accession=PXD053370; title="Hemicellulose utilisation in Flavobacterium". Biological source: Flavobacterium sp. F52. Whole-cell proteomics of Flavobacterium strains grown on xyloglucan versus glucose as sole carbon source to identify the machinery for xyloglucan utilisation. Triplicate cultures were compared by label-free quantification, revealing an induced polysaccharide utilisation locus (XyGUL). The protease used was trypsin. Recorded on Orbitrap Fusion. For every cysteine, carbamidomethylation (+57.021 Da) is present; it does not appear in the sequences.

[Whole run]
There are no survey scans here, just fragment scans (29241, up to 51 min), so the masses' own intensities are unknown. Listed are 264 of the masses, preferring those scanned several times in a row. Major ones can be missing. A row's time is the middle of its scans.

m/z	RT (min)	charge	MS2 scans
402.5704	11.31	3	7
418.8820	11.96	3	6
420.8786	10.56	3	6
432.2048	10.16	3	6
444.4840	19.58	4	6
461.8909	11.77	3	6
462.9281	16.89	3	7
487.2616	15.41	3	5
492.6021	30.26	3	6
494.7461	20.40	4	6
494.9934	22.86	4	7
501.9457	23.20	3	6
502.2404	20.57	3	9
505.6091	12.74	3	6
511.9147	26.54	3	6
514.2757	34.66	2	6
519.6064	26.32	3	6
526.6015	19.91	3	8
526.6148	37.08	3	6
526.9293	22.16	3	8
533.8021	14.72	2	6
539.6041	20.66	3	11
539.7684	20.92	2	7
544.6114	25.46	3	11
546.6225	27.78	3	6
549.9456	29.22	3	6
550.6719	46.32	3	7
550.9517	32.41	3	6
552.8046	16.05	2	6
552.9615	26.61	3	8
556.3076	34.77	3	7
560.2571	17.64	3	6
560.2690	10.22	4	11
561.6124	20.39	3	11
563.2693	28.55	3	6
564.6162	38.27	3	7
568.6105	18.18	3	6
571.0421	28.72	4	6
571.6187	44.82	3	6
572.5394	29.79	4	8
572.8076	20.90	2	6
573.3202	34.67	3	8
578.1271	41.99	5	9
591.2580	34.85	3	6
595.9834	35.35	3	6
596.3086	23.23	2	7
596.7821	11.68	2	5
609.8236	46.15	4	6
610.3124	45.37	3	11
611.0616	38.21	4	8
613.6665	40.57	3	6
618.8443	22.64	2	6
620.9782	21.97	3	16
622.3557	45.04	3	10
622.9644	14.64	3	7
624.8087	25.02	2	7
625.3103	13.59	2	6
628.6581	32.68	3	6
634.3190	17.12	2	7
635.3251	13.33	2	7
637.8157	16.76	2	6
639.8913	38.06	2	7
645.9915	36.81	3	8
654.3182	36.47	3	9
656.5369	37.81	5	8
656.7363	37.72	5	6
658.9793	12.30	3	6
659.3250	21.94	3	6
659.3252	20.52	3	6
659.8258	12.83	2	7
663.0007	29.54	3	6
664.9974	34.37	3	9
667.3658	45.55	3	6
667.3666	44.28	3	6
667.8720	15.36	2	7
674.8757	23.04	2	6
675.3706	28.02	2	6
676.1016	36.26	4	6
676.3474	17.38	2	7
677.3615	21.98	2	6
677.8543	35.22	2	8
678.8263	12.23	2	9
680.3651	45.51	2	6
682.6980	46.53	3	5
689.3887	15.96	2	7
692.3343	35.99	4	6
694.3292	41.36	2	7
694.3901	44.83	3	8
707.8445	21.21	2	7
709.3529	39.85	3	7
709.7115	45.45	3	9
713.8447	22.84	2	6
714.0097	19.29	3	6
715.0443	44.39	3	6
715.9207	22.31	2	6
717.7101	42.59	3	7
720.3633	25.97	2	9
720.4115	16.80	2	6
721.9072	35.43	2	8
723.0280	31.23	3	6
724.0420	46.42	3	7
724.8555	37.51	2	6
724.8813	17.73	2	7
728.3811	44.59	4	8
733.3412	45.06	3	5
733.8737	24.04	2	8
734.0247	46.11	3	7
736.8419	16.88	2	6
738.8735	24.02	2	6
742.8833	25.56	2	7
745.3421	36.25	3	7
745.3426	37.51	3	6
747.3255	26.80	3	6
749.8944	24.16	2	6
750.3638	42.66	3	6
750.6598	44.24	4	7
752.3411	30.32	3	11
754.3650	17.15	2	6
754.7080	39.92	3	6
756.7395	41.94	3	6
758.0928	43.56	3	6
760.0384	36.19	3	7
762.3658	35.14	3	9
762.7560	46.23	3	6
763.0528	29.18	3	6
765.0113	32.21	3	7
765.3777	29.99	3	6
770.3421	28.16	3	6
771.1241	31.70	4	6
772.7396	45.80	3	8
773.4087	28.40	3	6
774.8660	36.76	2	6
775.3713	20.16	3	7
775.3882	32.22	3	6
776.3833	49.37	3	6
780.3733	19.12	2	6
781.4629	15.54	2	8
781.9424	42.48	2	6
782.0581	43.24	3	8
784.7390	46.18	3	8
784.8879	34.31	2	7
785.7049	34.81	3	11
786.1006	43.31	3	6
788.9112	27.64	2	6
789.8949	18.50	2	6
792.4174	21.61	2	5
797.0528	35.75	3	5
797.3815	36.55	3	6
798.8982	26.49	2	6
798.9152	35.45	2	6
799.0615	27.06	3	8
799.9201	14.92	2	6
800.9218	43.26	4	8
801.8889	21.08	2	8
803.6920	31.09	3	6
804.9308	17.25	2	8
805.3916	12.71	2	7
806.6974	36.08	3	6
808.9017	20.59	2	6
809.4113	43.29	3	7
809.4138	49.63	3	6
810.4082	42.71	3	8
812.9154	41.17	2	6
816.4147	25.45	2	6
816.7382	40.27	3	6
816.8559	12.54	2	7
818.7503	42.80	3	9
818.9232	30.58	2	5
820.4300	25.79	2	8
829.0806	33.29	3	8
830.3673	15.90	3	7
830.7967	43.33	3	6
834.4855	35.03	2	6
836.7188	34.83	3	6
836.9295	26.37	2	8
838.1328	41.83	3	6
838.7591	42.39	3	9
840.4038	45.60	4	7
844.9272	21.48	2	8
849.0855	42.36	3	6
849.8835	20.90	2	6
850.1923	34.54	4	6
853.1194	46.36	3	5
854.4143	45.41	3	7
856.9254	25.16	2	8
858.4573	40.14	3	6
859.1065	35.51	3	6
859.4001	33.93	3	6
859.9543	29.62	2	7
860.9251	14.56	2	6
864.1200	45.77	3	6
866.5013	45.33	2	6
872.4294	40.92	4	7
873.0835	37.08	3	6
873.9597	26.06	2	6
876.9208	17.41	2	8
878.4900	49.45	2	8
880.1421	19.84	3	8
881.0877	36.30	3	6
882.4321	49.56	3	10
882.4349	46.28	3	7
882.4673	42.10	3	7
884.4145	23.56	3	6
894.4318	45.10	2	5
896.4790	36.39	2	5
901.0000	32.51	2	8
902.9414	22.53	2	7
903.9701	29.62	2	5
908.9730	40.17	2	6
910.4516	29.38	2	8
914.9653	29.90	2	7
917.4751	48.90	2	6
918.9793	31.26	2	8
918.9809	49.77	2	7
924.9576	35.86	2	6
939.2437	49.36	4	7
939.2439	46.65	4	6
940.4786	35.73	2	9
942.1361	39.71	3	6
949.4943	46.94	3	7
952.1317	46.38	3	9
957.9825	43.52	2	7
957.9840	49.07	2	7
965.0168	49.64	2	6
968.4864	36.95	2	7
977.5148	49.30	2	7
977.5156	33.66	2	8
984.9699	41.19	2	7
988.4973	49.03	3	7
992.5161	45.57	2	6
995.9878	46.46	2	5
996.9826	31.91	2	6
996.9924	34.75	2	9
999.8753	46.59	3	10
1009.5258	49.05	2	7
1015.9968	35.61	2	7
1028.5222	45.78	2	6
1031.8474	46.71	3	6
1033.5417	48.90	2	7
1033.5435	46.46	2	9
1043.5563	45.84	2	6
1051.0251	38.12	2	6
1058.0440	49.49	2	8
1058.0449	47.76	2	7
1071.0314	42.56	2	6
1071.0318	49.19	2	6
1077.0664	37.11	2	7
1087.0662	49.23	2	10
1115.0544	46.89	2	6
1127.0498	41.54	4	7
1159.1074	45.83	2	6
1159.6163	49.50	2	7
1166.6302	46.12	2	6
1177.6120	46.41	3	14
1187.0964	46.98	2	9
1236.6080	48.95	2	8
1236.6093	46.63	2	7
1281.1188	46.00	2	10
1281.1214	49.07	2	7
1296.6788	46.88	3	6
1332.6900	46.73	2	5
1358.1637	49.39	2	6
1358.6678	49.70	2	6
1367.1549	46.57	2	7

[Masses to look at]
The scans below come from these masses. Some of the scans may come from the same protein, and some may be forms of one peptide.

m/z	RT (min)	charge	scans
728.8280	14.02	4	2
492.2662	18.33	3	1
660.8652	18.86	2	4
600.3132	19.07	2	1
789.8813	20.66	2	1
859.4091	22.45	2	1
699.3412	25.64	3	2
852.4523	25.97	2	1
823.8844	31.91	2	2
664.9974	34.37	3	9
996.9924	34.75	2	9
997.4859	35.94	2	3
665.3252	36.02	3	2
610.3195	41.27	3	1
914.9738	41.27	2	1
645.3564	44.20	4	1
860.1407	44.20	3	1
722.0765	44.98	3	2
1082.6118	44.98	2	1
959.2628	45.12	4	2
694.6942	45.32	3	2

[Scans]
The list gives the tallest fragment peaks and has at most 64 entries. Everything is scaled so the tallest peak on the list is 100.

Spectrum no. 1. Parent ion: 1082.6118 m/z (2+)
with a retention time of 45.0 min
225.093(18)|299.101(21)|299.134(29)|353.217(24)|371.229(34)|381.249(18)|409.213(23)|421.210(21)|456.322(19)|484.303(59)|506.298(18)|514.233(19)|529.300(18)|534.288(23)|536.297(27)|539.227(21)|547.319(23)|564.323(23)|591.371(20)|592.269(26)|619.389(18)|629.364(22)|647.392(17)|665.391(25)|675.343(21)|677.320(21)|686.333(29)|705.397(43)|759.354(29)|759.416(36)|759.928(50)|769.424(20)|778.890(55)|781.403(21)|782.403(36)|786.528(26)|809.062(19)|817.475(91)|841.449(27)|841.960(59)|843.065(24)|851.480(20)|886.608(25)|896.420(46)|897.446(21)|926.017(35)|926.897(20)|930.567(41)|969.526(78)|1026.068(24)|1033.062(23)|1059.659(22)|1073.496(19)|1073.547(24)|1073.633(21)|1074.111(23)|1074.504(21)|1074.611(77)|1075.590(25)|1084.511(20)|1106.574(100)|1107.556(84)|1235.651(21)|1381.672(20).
Suggested sequence: ILSGLYGLLKPLDLMQAYR
Confidence: 0.99
Could also be: none close
Ions assigned:
353.217 b4-H2O
371.229 b4
409.213 y3
421.210 int SGLY
629.364 b6-H2O
759.416 y13^2+
781.403 y6
817.475 b8
896.420 y7
926.017 y16^2+
930.567 b9
969.526 y17^2+
1026.068 y18^2+
1074.111 prec-NH3^2+
1106.574 y9

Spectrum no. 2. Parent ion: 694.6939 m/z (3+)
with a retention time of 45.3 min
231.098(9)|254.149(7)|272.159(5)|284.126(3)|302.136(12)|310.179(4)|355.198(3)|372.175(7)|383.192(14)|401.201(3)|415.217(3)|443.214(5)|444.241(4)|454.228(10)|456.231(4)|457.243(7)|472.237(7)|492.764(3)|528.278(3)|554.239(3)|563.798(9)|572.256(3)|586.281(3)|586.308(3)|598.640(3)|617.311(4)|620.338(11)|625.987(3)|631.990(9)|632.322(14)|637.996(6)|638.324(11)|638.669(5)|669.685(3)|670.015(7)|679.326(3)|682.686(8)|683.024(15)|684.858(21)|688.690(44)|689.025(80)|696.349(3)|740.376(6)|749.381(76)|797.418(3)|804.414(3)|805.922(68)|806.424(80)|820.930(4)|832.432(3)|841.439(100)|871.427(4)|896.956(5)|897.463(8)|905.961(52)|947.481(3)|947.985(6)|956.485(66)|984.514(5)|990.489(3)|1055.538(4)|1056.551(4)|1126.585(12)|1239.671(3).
Suggested sequence: GLTEAIEEIAALREEFYK
Confidence: 0.99
Could also be: none close
Ions assigned:
231.098 int TE
254.149 b3-H2O
272.159 b3
302.136 int TEA
310.179 y2
372.175 int IEE
383.192 b4-H2O
401.201 b4
415.217 int LTEA
443.214 int EAIE
444.241 a5
454.228 b5-H2O
457.243 y3
472.237 b5
492.764 y7^2+
528.278 y8^2+
563.798 y9^2+
586.281 y4
620.338 y10^2+
637.996 y16^3+
684.858 y11^2+
688.690 prec-H2O^3+
689.025 prec-NH3^3+
696.349 b7-H2O
749.381 y12^2+
804.414 b15-H2O^2+
805.922 y13^2+
806.424 y13^2+ 13C
832.432 y14-H2O^2+
841.439 y14^2+
871.427 y6
896.956 y15-H2O^2+
897.463 y15-H2O^2+ 13C
905.961 y15^2+
947.481 y16-H2O^2+
956.485 b9
984.514 y7
1126.585 y9
1239.671 y10

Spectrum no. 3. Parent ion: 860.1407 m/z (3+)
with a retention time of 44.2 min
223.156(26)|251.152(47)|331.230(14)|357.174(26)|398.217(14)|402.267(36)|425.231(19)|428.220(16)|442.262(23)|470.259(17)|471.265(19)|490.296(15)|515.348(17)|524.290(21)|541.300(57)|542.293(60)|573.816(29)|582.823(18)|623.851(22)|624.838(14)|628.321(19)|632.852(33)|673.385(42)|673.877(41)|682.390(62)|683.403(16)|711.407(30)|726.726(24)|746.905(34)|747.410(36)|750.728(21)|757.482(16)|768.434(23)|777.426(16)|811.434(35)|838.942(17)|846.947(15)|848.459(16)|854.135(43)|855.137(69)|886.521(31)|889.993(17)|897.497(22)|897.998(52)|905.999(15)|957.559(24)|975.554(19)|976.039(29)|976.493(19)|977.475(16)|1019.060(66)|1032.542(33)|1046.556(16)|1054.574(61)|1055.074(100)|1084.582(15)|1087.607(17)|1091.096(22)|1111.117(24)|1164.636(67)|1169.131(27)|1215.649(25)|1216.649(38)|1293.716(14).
Suggested sequence: HIFIEKPIANTVEEAEEIIALAK
Confidence: 0.99
Could also be: none close
Ions assigned:
223.156 a2
251.152 b2
331.230 y3
398.217 b3
402.267 y4
515.348 y5
573.816 b10-NH3^2+
623.851 b11-H2O^2+
632.852 b11^2+
673.385 b12-H2O^2+
673.877 b12-NH3^2+
682.390 b12^2+
746.905 b13^2+
747.410 b13^2+ 13C
757.482 y7
768.434 b6
811.434 b14^2+
846.947 b15^2+
848.459 b7-NH3
854.135 prec-H2O^3+
886.521 y8
897.497 y17-NH3^2+
905.999 y17^2+
957.559 y9
1032.542 b18^2+
1091.096 y20^2+
1164.636 y21^2+
1215.649 y11
1216.649 b22^2+
Likely also present: GLADLASGVQLMKPIPNLDELLNR/3 at m/z 859.80, with b4 357.174, b5 470.259, b6 541.300, y11 1293.716

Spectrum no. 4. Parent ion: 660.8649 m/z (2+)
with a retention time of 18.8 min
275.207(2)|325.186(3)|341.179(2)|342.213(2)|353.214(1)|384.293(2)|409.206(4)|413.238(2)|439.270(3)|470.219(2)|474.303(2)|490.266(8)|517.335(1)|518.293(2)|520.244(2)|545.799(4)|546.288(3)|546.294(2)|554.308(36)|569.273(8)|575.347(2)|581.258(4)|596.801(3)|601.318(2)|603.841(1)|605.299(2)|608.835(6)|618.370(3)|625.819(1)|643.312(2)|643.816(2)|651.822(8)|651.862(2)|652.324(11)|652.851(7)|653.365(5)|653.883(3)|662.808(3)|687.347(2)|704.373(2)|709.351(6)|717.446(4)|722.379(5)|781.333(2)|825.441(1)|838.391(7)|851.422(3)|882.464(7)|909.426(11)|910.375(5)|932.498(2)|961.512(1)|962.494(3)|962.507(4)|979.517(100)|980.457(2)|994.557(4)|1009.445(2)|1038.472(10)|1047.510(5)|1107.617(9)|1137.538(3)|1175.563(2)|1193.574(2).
Suggested sequence: NVKPGSYTISVR
Confidence: 0.99
Could also be: none close
Ions assigned:
325.186 b3-NH3
342.213 b3
439.270 b4
474.303 y4
490.266 y9^2+
545.799 y10-NH3^2+
554.308 y10^2+
575.347 y5
603.841 y11^2+
651.862 prec-H2O^2+
825.441 y7
882.464 y8
961.512 y9-H2O
962.494 y9-NH3
979.517 y9
1107.617 y10
Likely also present: KALVEAEGDFDK/2 at m/z 661.33, with y3 409.206, y5 581.258, y7 781.333, y8 910.375, y9 1009.445

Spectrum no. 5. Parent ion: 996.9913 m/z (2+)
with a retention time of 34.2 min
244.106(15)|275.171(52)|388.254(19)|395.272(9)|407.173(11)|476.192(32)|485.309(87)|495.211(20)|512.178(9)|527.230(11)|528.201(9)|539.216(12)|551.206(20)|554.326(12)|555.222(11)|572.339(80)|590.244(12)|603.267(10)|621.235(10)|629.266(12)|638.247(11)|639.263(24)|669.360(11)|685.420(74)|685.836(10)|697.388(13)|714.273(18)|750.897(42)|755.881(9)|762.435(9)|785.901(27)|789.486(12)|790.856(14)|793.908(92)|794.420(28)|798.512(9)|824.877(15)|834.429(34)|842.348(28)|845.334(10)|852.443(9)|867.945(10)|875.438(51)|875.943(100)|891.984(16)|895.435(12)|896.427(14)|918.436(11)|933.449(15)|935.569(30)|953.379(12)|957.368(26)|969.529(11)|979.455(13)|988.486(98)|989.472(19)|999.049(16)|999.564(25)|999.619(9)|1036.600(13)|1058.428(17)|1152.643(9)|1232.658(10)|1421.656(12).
Suggested sequence: GWYSYNADTHIISPIAGK
Confidence: 0.99
Could also be: none close
Ions assigned:
244.106 b2
275.171 y3
388.254 y4
407.173 b3
476.192 b4-H2O
485.309 y5
554.326 y6-H2O
572.339 y6
639.263 b5-H2O
685.420 y7
793.908 y15^2+
798.512 y8
842.348 b7
875.438 y16^2+
875.943 y16^2+ 13C
895.435 b16^2+
935.569 y9
957.368 b8
988.486 prec-NH3^2+
1036.600 y10
1058.428 b9
1421.656 b12

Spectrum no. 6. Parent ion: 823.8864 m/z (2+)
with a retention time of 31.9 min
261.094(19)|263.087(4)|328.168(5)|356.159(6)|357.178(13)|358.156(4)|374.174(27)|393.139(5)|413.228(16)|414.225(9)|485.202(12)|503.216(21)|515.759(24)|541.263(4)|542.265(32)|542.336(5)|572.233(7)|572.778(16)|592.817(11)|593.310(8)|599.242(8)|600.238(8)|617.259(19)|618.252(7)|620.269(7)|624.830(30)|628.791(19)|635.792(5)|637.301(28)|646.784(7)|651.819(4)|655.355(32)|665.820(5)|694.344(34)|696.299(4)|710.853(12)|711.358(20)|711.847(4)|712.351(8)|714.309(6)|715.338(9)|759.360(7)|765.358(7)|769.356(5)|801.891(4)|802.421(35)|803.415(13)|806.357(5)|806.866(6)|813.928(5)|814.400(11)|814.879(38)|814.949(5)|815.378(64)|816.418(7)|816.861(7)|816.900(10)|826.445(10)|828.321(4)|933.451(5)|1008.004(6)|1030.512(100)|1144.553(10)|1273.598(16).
Suggested sequence: EMIENPMFIETHR
Confidence: 0.99
Could also be: none close
Ions assigned:
261.094 b2
356.159 b3-H2O
357.178 int IEN
374.174 b3
413.228 y3
485.202 b4-H2O
503.216 b4
515.759 y8^2+
542.265 y4
572.778 y9^2+
599.242 b5-H2O
600.238 b5-NH3
617.259 b5
628.791 y10-NH3^2+
637.301 y10^2+
655.355 y5
696.299 b6-H2O
714.309 b6
759.360 y12^2+
802.421 y6
814.879 prec-H2O^2+
815.378 prec-NH3^2+
828.321 b7-NH3
933.451 y7
1030.512 y8
1144.553 y9
1273.598 y10

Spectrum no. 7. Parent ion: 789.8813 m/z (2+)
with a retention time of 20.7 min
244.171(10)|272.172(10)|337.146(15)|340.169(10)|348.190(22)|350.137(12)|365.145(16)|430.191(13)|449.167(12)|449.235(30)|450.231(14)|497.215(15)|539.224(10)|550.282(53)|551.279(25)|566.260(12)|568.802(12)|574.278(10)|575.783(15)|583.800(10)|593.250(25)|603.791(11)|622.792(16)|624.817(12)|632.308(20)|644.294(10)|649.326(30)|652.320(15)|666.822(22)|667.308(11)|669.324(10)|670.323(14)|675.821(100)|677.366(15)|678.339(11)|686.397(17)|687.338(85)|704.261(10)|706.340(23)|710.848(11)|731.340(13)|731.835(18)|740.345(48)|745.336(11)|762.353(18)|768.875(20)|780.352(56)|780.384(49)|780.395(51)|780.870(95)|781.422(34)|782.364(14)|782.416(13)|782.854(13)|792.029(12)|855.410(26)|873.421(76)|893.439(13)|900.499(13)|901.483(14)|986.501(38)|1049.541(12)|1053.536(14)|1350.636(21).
Suggested sequence: VESGGYIWHTTGSGK
Confidence: 0.99
Could also be: none close
Ions assigned:
348.190 y4
365.145 int SGGY
430.191 b5
449.235 y5
550.282 y6
593.250 b6
603.791 y11^2+
632.308 y12^2+
666.822 y13-H2O^2+
667.308 y13-NH3^2+
669.324 y7-H2O
670.323 y7-NH3
675.821 y13^2+
678.339 a7
687.338 y7
706.340 b7
731.340 y14-H2O^2+
731.835 y14-NH3^2+
740.345 y14^2+
780.870 prec-H2O^2+
855.410 y8-H2O
873.421 y8
986.501 y9
1350.636 y13

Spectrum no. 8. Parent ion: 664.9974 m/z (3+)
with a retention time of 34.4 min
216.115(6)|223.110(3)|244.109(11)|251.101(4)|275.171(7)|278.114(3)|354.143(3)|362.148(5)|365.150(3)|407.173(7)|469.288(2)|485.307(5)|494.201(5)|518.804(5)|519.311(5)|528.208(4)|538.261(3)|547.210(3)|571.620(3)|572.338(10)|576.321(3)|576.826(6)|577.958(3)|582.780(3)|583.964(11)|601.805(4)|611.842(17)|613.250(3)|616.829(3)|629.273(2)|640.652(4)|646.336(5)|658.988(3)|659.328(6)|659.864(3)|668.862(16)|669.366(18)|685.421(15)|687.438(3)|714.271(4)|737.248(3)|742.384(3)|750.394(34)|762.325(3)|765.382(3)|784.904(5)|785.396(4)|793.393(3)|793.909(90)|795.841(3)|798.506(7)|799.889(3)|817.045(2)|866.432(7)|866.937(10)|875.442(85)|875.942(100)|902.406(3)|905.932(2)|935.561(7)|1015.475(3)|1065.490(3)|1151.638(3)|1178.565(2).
The same neutral mass as scan 5, at another charge and at about the same time. The peaks in common include scan 5's y3, y5, y6, y7, y8, y9, y15^2+ and y16^2+.
Suggested sequence: GWYSYNADTHIISPIAGK
Confidence: 0.99
Could also be: none close
Ions assigned:
216.115 a2
244.109 b2
251.101 int YS
275.171 y3
278.114 int YN
407.173 b3
485.307 y5
494.201 b4
518.804 y10^2+
519.311 y10^2+ 13C
528.208 int YSYN
572.338 y6
576.321 y11^2+
583.964 y16^3+
611.842 y12^2+
658.988 prec-H2O^3+
659.328 prec-NH3^3+
659.864 y13-H2O^2+
668.862 y13^2+
669.366 y13^2+ 13C
685.421 y7
750.394 y14^2+
784.904 y15-H2O^2+
785.396 y15-NH3^2+
793.909 y15^2+
798.506 y8
866.432 y16-H2O^2+
866.937 y16-H2O^2+ 13C
875.442 y16^2+
875.942 y16^2+ 13C
935.561 y9
1151.638 y11

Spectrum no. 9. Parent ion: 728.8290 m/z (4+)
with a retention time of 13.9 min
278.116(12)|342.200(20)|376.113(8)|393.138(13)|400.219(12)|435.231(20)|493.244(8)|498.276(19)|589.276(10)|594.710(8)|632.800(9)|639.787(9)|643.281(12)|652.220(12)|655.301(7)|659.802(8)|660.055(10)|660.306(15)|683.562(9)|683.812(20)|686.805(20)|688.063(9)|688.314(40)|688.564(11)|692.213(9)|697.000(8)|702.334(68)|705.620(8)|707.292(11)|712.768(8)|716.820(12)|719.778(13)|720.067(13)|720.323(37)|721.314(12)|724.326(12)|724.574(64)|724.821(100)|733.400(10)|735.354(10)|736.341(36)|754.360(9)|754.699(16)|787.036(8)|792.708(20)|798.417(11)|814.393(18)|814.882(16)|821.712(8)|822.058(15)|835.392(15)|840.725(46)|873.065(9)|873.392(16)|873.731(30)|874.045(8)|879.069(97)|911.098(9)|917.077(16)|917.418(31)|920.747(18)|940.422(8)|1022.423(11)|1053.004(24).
Suggested sequence: unidentified

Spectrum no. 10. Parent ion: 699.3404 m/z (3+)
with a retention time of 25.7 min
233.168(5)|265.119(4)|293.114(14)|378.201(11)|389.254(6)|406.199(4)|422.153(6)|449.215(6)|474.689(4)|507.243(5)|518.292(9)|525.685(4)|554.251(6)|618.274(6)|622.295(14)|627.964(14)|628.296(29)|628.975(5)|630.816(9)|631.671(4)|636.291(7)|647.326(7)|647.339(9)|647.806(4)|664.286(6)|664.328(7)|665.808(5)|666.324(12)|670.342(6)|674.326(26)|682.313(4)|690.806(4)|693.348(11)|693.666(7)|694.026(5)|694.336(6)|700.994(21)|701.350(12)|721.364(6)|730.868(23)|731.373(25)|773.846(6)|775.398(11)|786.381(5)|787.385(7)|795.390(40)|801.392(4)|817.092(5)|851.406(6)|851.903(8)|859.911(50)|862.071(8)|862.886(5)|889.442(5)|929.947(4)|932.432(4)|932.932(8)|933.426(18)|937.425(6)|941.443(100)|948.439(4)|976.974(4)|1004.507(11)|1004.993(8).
Suggested sequence: TIYEELSNKENQEEITR
Confidence: 0.99
Could also be: none close
Ions assigned:
265.119 int YE-CO
293.114 int YE
378.201 b3
389.254 y3
406.199 int IYE
422.153 int YEE
507.243 b4
518.292 y4
618.274 b5-H2O
622.295 y10-NH3^2+
627.964 y15^3+
628.296 y15^3+ 13C
630.816 y10^2+
636.291 b5
647.339 y5
665.808 y11-NH3^2+
674.326 y11^2+
693.666 prec-NH3^3+
730.868 y12^2+
731.373 y12^2+ 13C
775.398 y6
786.381 y13-H2O^2+
795.390 y13^2+
851.406 y14-NH3^2+
851.903 y14-NH3^2+ 13C
859.911 y14^2+
889.442 y7
932.432 b8-H2O
932.932 y15-NH3^2+
933.426 b8-NH3
941.443 y15^2+

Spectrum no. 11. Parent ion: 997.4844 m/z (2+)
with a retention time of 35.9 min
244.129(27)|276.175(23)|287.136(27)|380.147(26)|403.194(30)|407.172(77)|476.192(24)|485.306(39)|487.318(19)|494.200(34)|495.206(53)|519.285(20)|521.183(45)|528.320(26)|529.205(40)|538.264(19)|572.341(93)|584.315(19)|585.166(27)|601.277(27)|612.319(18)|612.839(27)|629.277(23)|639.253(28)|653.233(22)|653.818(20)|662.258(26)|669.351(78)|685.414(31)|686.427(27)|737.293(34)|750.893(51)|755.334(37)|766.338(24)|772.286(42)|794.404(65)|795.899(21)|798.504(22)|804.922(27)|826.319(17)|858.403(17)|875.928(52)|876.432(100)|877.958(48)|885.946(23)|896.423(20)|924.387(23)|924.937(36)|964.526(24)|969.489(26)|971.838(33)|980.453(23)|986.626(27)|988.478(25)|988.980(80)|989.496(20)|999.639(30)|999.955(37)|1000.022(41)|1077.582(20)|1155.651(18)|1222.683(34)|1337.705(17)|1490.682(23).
Relative to scan 8, this peptide measures about 0.98 Da heavier. The peaks in common include that scan's b3, b4, y5, y6, y7 and y8. Moved by the same mass, divided by the ion's charge: scan 8's y13^2+ to 669.351, y14^2+ to 750.893, y15^2+ to 794.404, y16^2+ to 875.928.
Suggested sequence: GWYSYN(deam)ADTHIISPIAGK
Confidence: 0.99
Could also be: none close
Ions assigned:
407.172 b3
476.192 b4-H2O
485.306 y5
494.200 b4
572.341 y6
639.253 b5-H2O
669.351 y13^2+
685.414 y7
750.893 y14^2+
755.334 b13^2+
772.286 b6
794.404 y15^2+
798.504 y8
826.319 b7-NH3
875.928 y16^2+
876.432 y16^2+ 13C
988.478 prec-H2O^2+
988.980 prec-NH3^2+
1222.683 y12
1337.705 y13

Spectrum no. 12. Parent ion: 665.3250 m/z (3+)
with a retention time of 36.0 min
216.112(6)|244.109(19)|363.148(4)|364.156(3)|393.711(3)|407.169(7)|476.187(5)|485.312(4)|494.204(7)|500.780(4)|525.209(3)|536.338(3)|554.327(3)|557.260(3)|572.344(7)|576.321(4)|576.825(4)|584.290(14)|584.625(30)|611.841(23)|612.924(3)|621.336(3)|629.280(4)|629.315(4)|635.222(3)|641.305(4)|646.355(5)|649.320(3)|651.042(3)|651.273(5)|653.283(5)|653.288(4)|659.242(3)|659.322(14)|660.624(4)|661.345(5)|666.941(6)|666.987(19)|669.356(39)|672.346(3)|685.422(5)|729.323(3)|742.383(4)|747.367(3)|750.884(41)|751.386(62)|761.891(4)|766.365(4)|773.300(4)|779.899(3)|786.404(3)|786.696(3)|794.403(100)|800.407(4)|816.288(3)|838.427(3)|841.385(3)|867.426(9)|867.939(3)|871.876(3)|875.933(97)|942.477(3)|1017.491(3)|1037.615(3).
Same neutral mass as scan 11, in a different charge state and at about the same time. Shared peaks include that scan's b4, y5, y6, y7, y13^2+, y14^2+, y15^2+ and y16^2+.
Suggested sequence: GWYSYN(deam)ADTHIISPIAGK
Confidence: 0.99
Could also be: none close
Ions assigned:
216.112 a2
244.109 b2
407.169 b3
476.187 b4-H2O
485.312 y5
494.204 b4
554.327 y6-H2O
572.344 y6
576.321 y11^2+
576.825 y11^2+ 13C
584.290 y16^3+
611.841 y12^2+
659.322 prec-H2O^3+
669.356 y13^2+
685.422 y7
742.383 y14-NH3^2+
750.884 y14^2+
751.386 y14^2+ 13C
794.403 y15^2+
867.426 y16-NH3^2+
875.933 y16^2+

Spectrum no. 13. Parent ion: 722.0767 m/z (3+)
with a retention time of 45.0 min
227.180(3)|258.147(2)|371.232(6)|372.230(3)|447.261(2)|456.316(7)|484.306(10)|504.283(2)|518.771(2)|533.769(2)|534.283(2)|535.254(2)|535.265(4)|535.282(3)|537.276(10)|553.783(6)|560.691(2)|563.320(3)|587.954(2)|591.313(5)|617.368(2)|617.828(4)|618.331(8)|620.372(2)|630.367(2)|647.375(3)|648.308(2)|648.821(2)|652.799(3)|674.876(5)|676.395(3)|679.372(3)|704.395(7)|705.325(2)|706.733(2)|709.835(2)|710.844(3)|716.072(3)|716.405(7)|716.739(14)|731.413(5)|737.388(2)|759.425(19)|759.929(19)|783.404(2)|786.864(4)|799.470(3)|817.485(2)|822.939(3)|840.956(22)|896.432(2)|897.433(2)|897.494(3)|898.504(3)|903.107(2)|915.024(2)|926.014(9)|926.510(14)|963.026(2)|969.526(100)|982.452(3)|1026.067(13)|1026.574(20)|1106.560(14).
The same neutral mass as scan 1, in a different charge state and at about the same time. The peaks in common include that scan's b4, b8, y7, y9, y13^2+, y16^2+, y17^2+ and y18^2+.
Suggested sequence: ILSGLYGLLKPLDLMQAYR
Confidence: 0.99
Could also be: none close
Ions assigned:
371.232 b4
447.261 int LYGL
456.316 a5
484.306 b5
537.276 y4
553.783 y9^2+
617.828 y10^2+
647.375 b6
676.395 a7
704.395 b7
716.072 prec-H2O^3+
716.405 prec-NH3^3+
716.739 prec-NH3^3+ 13C
759.425 y13^2+
759.929 y13^2+ 13C
799.470 b8-H2O
817.485 b8
840.956 y14^2+
896.432 y7
897.433 y7 13C
897.494 y15^2+
926.014 y16^2+
926.510 y16^2+ 13C
969.526 y17^2+
1026.067 y18^2+
1026.574 y18^2+ 13C
1106.560 y9

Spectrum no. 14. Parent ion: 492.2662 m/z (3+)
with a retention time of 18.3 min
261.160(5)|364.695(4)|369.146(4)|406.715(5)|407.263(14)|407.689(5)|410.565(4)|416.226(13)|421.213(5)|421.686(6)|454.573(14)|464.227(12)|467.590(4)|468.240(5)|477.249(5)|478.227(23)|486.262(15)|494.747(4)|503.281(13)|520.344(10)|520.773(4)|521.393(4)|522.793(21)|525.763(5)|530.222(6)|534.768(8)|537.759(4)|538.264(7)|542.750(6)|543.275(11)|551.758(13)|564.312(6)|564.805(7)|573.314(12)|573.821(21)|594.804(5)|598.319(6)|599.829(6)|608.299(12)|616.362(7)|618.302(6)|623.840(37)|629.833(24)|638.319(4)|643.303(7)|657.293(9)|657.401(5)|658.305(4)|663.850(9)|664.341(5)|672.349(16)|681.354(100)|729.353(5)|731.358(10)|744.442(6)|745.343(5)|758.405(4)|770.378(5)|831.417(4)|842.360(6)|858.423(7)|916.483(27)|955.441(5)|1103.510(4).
Suggested sequence: IDTTKGDSHIFIK
Confidence: 0.99
Could also be: none close
Ions assigned:
261.160 int IF
407.263 y3
416.226 y11^3+
454.573 y12^3+
478.227 b9^2+
486.262 prec-H2O^3+
520.344 y4
522.793 y9^2+
525.763 b10-H2O^2+
534.768 b10^2+
564.312 y10-H2O^2+
564.805 y10-NH3^2+
573.314 y10^2+
598.319 b6-H2O
608.299 b11^2+
623.840 y11^2+
657.401 y5
672.349 y12-H2O^2+
681.354 y12^2+
731.358 b7
744.442 y6
916.483 y8
955.441 b9
Likely also present: SKDREELINLEK/3 at m/z 491.93, with y4 503.281, y5 616.362, b6 745.343, b7 858.423

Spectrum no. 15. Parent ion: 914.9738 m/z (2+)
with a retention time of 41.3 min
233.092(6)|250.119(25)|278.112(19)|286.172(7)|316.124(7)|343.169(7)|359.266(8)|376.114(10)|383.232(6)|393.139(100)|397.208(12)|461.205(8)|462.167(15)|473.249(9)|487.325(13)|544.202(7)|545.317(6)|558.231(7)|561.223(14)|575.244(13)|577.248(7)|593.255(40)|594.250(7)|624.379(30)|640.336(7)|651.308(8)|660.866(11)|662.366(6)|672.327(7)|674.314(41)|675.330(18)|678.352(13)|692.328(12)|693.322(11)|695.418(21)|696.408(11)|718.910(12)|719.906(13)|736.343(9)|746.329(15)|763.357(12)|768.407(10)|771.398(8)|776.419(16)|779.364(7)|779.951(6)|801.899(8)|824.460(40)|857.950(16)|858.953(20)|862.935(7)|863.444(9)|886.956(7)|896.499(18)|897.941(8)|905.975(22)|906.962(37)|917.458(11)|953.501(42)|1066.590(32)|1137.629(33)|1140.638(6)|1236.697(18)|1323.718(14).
Suggested sequence: NYDLSVALEEAHQLVK
Confidence: 0.99
Could also be: none close
Ions assigned:
250.119 a2
278.112 b2
359.266 y3
376.114 b3-NH3
393.139 b3
487.325 y4
575.244 b5-H2O
593.255 b5
624.379 y5
662.366 y12^2+
674.314 b6-H2O
692.328 b6
695.418 y6
718.910 y13^2+
746.329 b7-NH3
763.357 b7
776.419 y14^2+
824.460 y7
857.950 y15^2+
905.975 prec-H2O^2+
953.501 y8
1066.590 y9
1137.629 y10
1236.697 y11
1323.718 y12

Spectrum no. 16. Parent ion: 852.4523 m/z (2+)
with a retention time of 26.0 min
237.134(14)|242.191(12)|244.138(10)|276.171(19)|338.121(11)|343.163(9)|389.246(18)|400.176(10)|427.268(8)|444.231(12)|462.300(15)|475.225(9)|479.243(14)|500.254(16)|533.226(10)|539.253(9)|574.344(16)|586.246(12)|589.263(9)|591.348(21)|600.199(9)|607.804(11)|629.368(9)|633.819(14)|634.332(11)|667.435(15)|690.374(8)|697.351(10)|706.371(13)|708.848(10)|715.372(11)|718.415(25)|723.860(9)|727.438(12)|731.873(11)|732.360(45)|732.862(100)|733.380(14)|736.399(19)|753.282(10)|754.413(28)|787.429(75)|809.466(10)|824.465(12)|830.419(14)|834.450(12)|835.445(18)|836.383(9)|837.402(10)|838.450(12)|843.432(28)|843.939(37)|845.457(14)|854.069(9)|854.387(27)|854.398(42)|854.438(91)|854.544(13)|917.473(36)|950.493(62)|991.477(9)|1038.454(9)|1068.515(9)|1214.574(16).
Suggested sequence: KFITTYYPSQSGALK
Confidence: 0.90
Could also be: none close
Ions assigned:
276.171 b2
591.348 b5
607.804 y11^2+
690.374 y7
736.399 b6-H2O
754.413 b6
787.429 y8
843.939 prec-NH3^2+
917.473 b7
950.493 y9

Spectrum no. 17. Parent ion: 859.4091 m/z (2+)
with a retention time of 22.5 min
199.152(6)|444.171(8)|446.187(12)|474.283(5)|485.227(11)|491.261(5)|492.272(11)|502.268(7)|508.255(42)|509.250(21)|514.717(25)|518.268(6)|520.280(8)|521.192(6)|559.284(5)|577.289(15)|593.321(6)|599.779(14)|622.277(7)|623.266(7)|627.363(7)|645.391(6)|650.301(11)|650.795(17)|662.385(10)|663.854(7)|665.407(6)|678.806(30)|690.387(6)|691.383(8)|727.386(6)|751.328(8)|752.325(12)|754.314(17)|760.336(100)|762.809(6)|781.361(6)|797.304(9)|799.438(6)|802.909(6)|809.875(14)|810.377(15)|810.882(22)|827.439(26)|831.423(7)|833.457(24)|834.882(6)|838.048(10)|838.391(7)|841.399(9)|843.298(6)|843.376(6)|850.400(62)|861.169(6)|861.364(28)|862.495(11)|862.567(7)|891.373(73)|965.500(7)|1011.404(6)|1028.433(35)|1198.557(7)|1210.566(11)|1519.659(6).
Suggested sequence: VVYGTGIHHMDFEGR
Confidence: 0.99
Could also be: none close
Ions assigned:
446.187 y7^2+
502.268 b5-H2O
508.255 y4
514.717 y8^2+
520.280 b5
521.192 int HHMD
559.284 b6-H2O
577.289 b6
599.779 y10^2+
650.301 y11^2+
662.385 a7
678.806 y12^2+
690.387 b7
751.328 y13-H2O^2+
754.314 y6
760.336 y13^2+
809.875 y14^2+
810.377 y14^2+ 13C
810.882 y14^2+ 13C2
827.439 b8
850.400 prec-H2O^2+
891.373 y7
1011.404 y8-NH3
1028.433 y8
1198.557 y10
1210.566 b11
1519.659 y13

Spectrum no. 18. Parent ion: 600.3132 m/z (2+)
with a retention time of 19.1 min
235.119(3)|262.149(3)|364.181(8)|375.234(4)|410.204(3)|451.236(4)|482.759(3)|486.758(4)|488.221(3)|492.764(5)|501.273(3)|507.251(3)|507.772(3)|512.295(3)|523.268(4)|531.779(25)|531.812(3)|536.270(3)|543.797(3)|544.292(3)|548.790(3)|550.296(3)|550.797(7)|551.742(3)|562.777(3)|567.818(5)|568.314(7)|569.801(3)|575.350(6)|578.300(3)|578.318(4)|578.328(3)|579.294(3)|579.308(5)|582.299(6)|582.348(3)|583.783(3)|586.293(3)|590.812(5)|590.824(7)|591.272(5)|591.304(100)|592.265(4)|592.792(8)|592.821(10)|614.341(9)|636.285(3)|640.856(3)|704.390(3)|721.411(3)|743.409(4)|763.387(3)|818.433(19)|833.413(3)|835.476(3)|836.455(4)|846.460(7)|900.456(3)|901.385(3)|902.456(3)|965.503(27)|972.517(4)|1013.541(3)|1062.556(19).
Suggested sequence: HPFNETVLSR
Confidence: 0.99
Could also be: none close
Ions assigned:
235.119 b2
262.149 y2
364.181 b3-H2O
375.234 y3
523.268 y9-NH3^2+
531.779 y9^2+
575.350 y5
591.304 prec-H2O^2+
704.390 y6
818.433 y7
965.503 y8
1062.556 y9

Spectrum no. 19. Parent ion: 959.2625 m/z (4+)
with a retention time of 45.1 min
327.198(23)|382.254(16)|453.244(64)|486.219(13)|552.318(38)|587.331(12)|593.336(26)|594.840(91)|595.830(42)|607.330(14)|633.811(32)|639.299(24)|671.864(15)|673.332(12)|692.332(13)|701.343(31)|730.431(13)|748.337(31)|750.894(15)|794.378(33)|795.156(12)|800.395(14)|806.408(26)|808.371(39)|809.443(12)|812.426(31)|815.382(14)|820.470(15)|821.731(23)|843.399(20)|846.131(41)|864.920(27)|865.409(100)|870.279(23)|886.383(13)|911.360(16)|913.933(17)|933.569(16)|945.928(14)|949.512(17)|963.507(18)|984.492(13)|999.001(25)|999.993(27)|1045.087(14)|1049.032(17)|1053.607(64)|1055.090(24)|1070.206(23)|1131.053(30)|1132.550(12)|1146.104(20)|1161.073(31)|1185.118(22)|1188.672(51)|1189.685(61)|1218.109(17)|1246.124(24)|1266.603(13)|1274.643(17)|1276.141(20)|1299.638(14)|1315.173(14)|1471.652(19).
Suggested sequence: YFNPVGAHETAEIGELPLGVPQNLVPFITQTGVGLR
Confidence: 0.60
Could also be: none close
Ions assigned:
594.840 y11^2+
808.371 b15^2+
864.920 b16^2+
1045.087 y20-NH3^2+
1053.607 y20^2+
1188.672 y11
1189.685 y11 13C
1315.173 b25-NH3^2+

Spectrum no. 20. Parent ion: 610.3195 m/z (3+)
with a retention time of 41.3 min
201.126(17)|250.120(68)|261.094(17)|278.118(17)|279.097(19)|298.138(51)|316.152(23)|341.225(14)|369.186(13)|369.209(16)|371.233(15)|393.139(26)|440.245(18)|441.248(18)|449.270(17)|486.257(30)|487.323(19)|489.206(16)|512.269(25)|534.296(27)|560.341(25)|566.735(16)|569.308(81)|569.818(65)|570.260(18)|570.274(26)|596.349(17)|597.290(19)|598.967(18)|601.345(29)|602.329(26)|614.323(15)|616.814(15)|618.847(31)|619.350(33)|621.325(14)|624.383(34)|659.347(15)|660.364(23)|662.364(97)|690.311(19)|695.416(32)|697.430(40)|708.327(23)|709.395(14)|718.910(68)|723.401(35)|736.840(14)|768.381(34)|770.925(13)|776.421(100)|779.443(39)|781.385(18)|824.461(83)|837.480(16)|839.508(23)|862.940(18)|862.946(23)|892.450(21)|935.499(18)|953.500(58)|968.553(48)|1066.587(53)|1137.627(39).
The same neutral mass as scan 15, at another charge and at about the same time. Recurring here: that scan's y6, y7, y8, y9, y10, y12^2+, y13^2+ and y14^2+.
Suggested sequence: NYDLSVALEEAHQLVK
Confidence: 0.99
Could also be: none close
Ions assigned:
250.120 a2
278.118 b2
279.097 int YD
298.138 int DLS-H2O
316.152 int DLS
393.139 b3
487.323 y4
569.308 y10^2+
618.847 y11^2+
619.350 y11^2+ 13C
624.383 y5
662.364 y12^2+
695.416 y6
718.910 y13^2+
776.421 y14^2+
824.461 y7
935.499 y8-H2O
953.500 y8
1066.587 y9
1137.627 y10

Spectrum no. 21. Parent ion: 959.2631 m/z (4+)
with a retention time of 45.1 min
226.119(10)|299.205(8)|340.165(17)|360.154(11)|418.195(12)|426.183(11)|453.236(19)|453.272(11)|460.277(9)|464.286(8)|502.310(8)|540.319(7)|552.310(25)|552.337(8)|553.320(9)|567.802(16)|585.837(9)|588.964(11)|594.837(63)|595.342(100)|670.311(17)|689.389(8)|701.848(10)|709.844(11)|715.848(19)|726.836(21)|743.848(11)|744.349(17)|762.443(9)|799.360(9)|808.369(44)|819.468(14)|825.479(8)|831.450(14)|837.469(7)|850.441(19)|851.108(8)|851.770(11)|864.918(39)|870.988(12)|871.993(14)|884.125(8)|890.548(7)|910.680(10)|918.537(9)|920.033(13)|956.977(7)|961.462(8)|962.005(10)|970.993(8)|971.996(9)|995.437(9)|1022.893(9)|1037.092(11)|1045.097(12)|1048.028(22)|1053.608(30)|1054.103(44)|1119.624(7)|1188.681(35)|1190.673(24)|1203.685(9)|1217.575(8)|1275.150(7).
Suggested sequence: YFNPVGAHETAEIGELPLGVPQNLVPFITQTGVGLR
Confidence: 0.60
Could also be: none close
Ions assigned:
453.272 int ELPL
464.286 int PLGVP
585.837 y11-H2O^2+
594.837 y11^2+
743.848 b14^2+
744.349 b14^2+ 13C
799.360 b15-H2O^2+
808.369 b15^2+
864.918 b16^2+
920.033 y17^2+
961.462 b18-NH3^2+
1045.097 y20-NH3^2+
1048.028 b20^2+
1053.608 y20^2+
1054.103 y20^2+ 13C
1188.681 y11

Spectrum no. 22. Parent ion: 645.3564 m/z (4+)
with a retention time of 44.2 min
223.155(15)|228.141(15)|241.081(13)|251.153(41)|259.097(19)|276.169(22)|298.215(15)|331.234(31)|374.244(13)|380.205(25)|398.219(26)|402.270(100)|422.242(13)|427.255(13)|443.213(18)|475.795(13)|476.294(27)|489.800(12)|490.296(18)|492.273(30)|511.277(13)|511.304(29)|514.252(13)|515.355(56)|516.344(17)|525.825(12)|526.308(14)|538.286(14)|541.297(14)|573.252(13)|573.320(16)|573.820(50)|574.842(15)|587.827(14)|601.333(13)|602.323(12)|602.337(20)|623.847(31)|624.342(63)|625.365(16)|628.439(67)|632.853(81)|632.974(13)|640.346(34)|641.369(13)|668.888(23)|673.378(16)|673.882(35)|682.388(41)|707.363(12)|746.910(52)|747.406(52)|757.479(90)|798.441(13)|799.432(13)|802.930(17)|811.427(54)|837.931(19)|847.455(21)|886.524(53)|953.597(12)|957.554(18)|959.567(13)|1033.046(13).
Same neutral mass as scan 3, in a different charge state and at about the same time. Recurring here: scan 3's b13^2+, b14^2+, y3, y4, y5, y7, y8 and y9.
Suggested sequence: HIFIEKPIANTVEEAEEIIALAK
Confidence: 0.99
Could also be: none close
Ions assigned:
223.155 a2
251.153 b2
298.215 int IIA
331.234 y3
374.244 int IFI
380.205 b3-H2O
398.219 b3
402.270 y4
422.242 b11^3+
427.255 int EIIA
443.213 int AEEI
489.800 b8^2+
511.304 b4
515.355 y5
541.297 b14^3+
573.320 b10-H2O^2+
573.820 b10-NH3^2+
623.847 b11-H2O^2+
624.342 b11-NH3^2+
628.439 y6
632.853 b11^2+
640.346 b5
673.378 b12-H2O^2+
673.882 b12-NH3^2+
682.388 b12^2+
746.910 b13^2+
747.406 b13^2+ 13C
757.479 y7
802.930 b14-NH3^2+
811.427 b14^2+
837.931 b15-H2O^2+
886.524 y8
957.554 y9

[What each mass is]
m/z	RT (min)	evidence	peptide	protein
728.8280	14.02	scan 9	no label	-
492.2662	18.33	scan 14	IDTTKGDSHIFIK	-
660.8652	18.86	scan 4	NVKPGSYTISVR	-
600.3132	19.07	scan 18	HPFNETVLSR	-
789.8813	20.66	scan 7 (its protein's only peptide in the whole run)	VESGGYIWHTTGSGK	Type I restriction enzyme endonuclease subunit (A0A437U9N5) (rests on one peptide)
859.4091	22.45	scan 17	VVYGTGIHHMDFEGR	-
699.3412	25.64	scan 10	TIYEELSNKENQEEITR	-
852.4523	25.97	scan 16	KFITTYYPSQSGALK	-
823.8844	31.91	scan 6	EMIENPMFIETHR	Oxidoreductase domain-containing protein (A0A444VS81)
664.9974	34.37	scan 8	GWYSYNADTHIISPIAGK	-
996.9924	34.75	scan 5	GWYSYNADTHIISPIAGK	-
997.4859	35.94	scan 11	GWYSYN(deam)ADTHIISPIAGK	-
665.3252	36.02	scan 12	GWYSYN(deam)ADTHIISPIAGK	-
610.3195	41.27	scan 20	NYDLSVALEEAHQLVK	-
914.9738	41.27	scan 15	NYDLSVALEEAHQLVK	-
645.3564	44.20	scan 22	HIFIEKPIANTVEEAEEIIALAK	Oxidoreductase domain-containing protein (A0A444VS81)
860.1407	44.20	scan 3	HIFIEKPIANTVEEAEEIIALAK	Oxidoreductase domain-containing protein (A0A444VS81)
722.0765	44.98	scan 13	ILSGLYGLLKPLDLMQAYR	UPF0246 protein BB050_02662 (A0AAC9D3F4)
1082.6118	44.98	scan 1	ILSGLYGLLKPLDLMQAYR	UPF0246 protein BB050_02662 (A0AAC9D3F4)
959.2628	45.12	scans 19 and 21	YFNPVGAHETAEIGELPLGVPQNLVPFITQTGVGLR (uncertain)	-
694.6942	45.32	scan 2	GLTEAIEEIAALREEFYK	-

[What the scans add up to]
- Scans 3, 6 and 22: 2 peptides of Oxidoreductase domain-containing protein (NU08_4474, A0A444VS81, Flavobacterium anhuiense). These scans cover residues 86-108 and 131-143 of its 321 residues.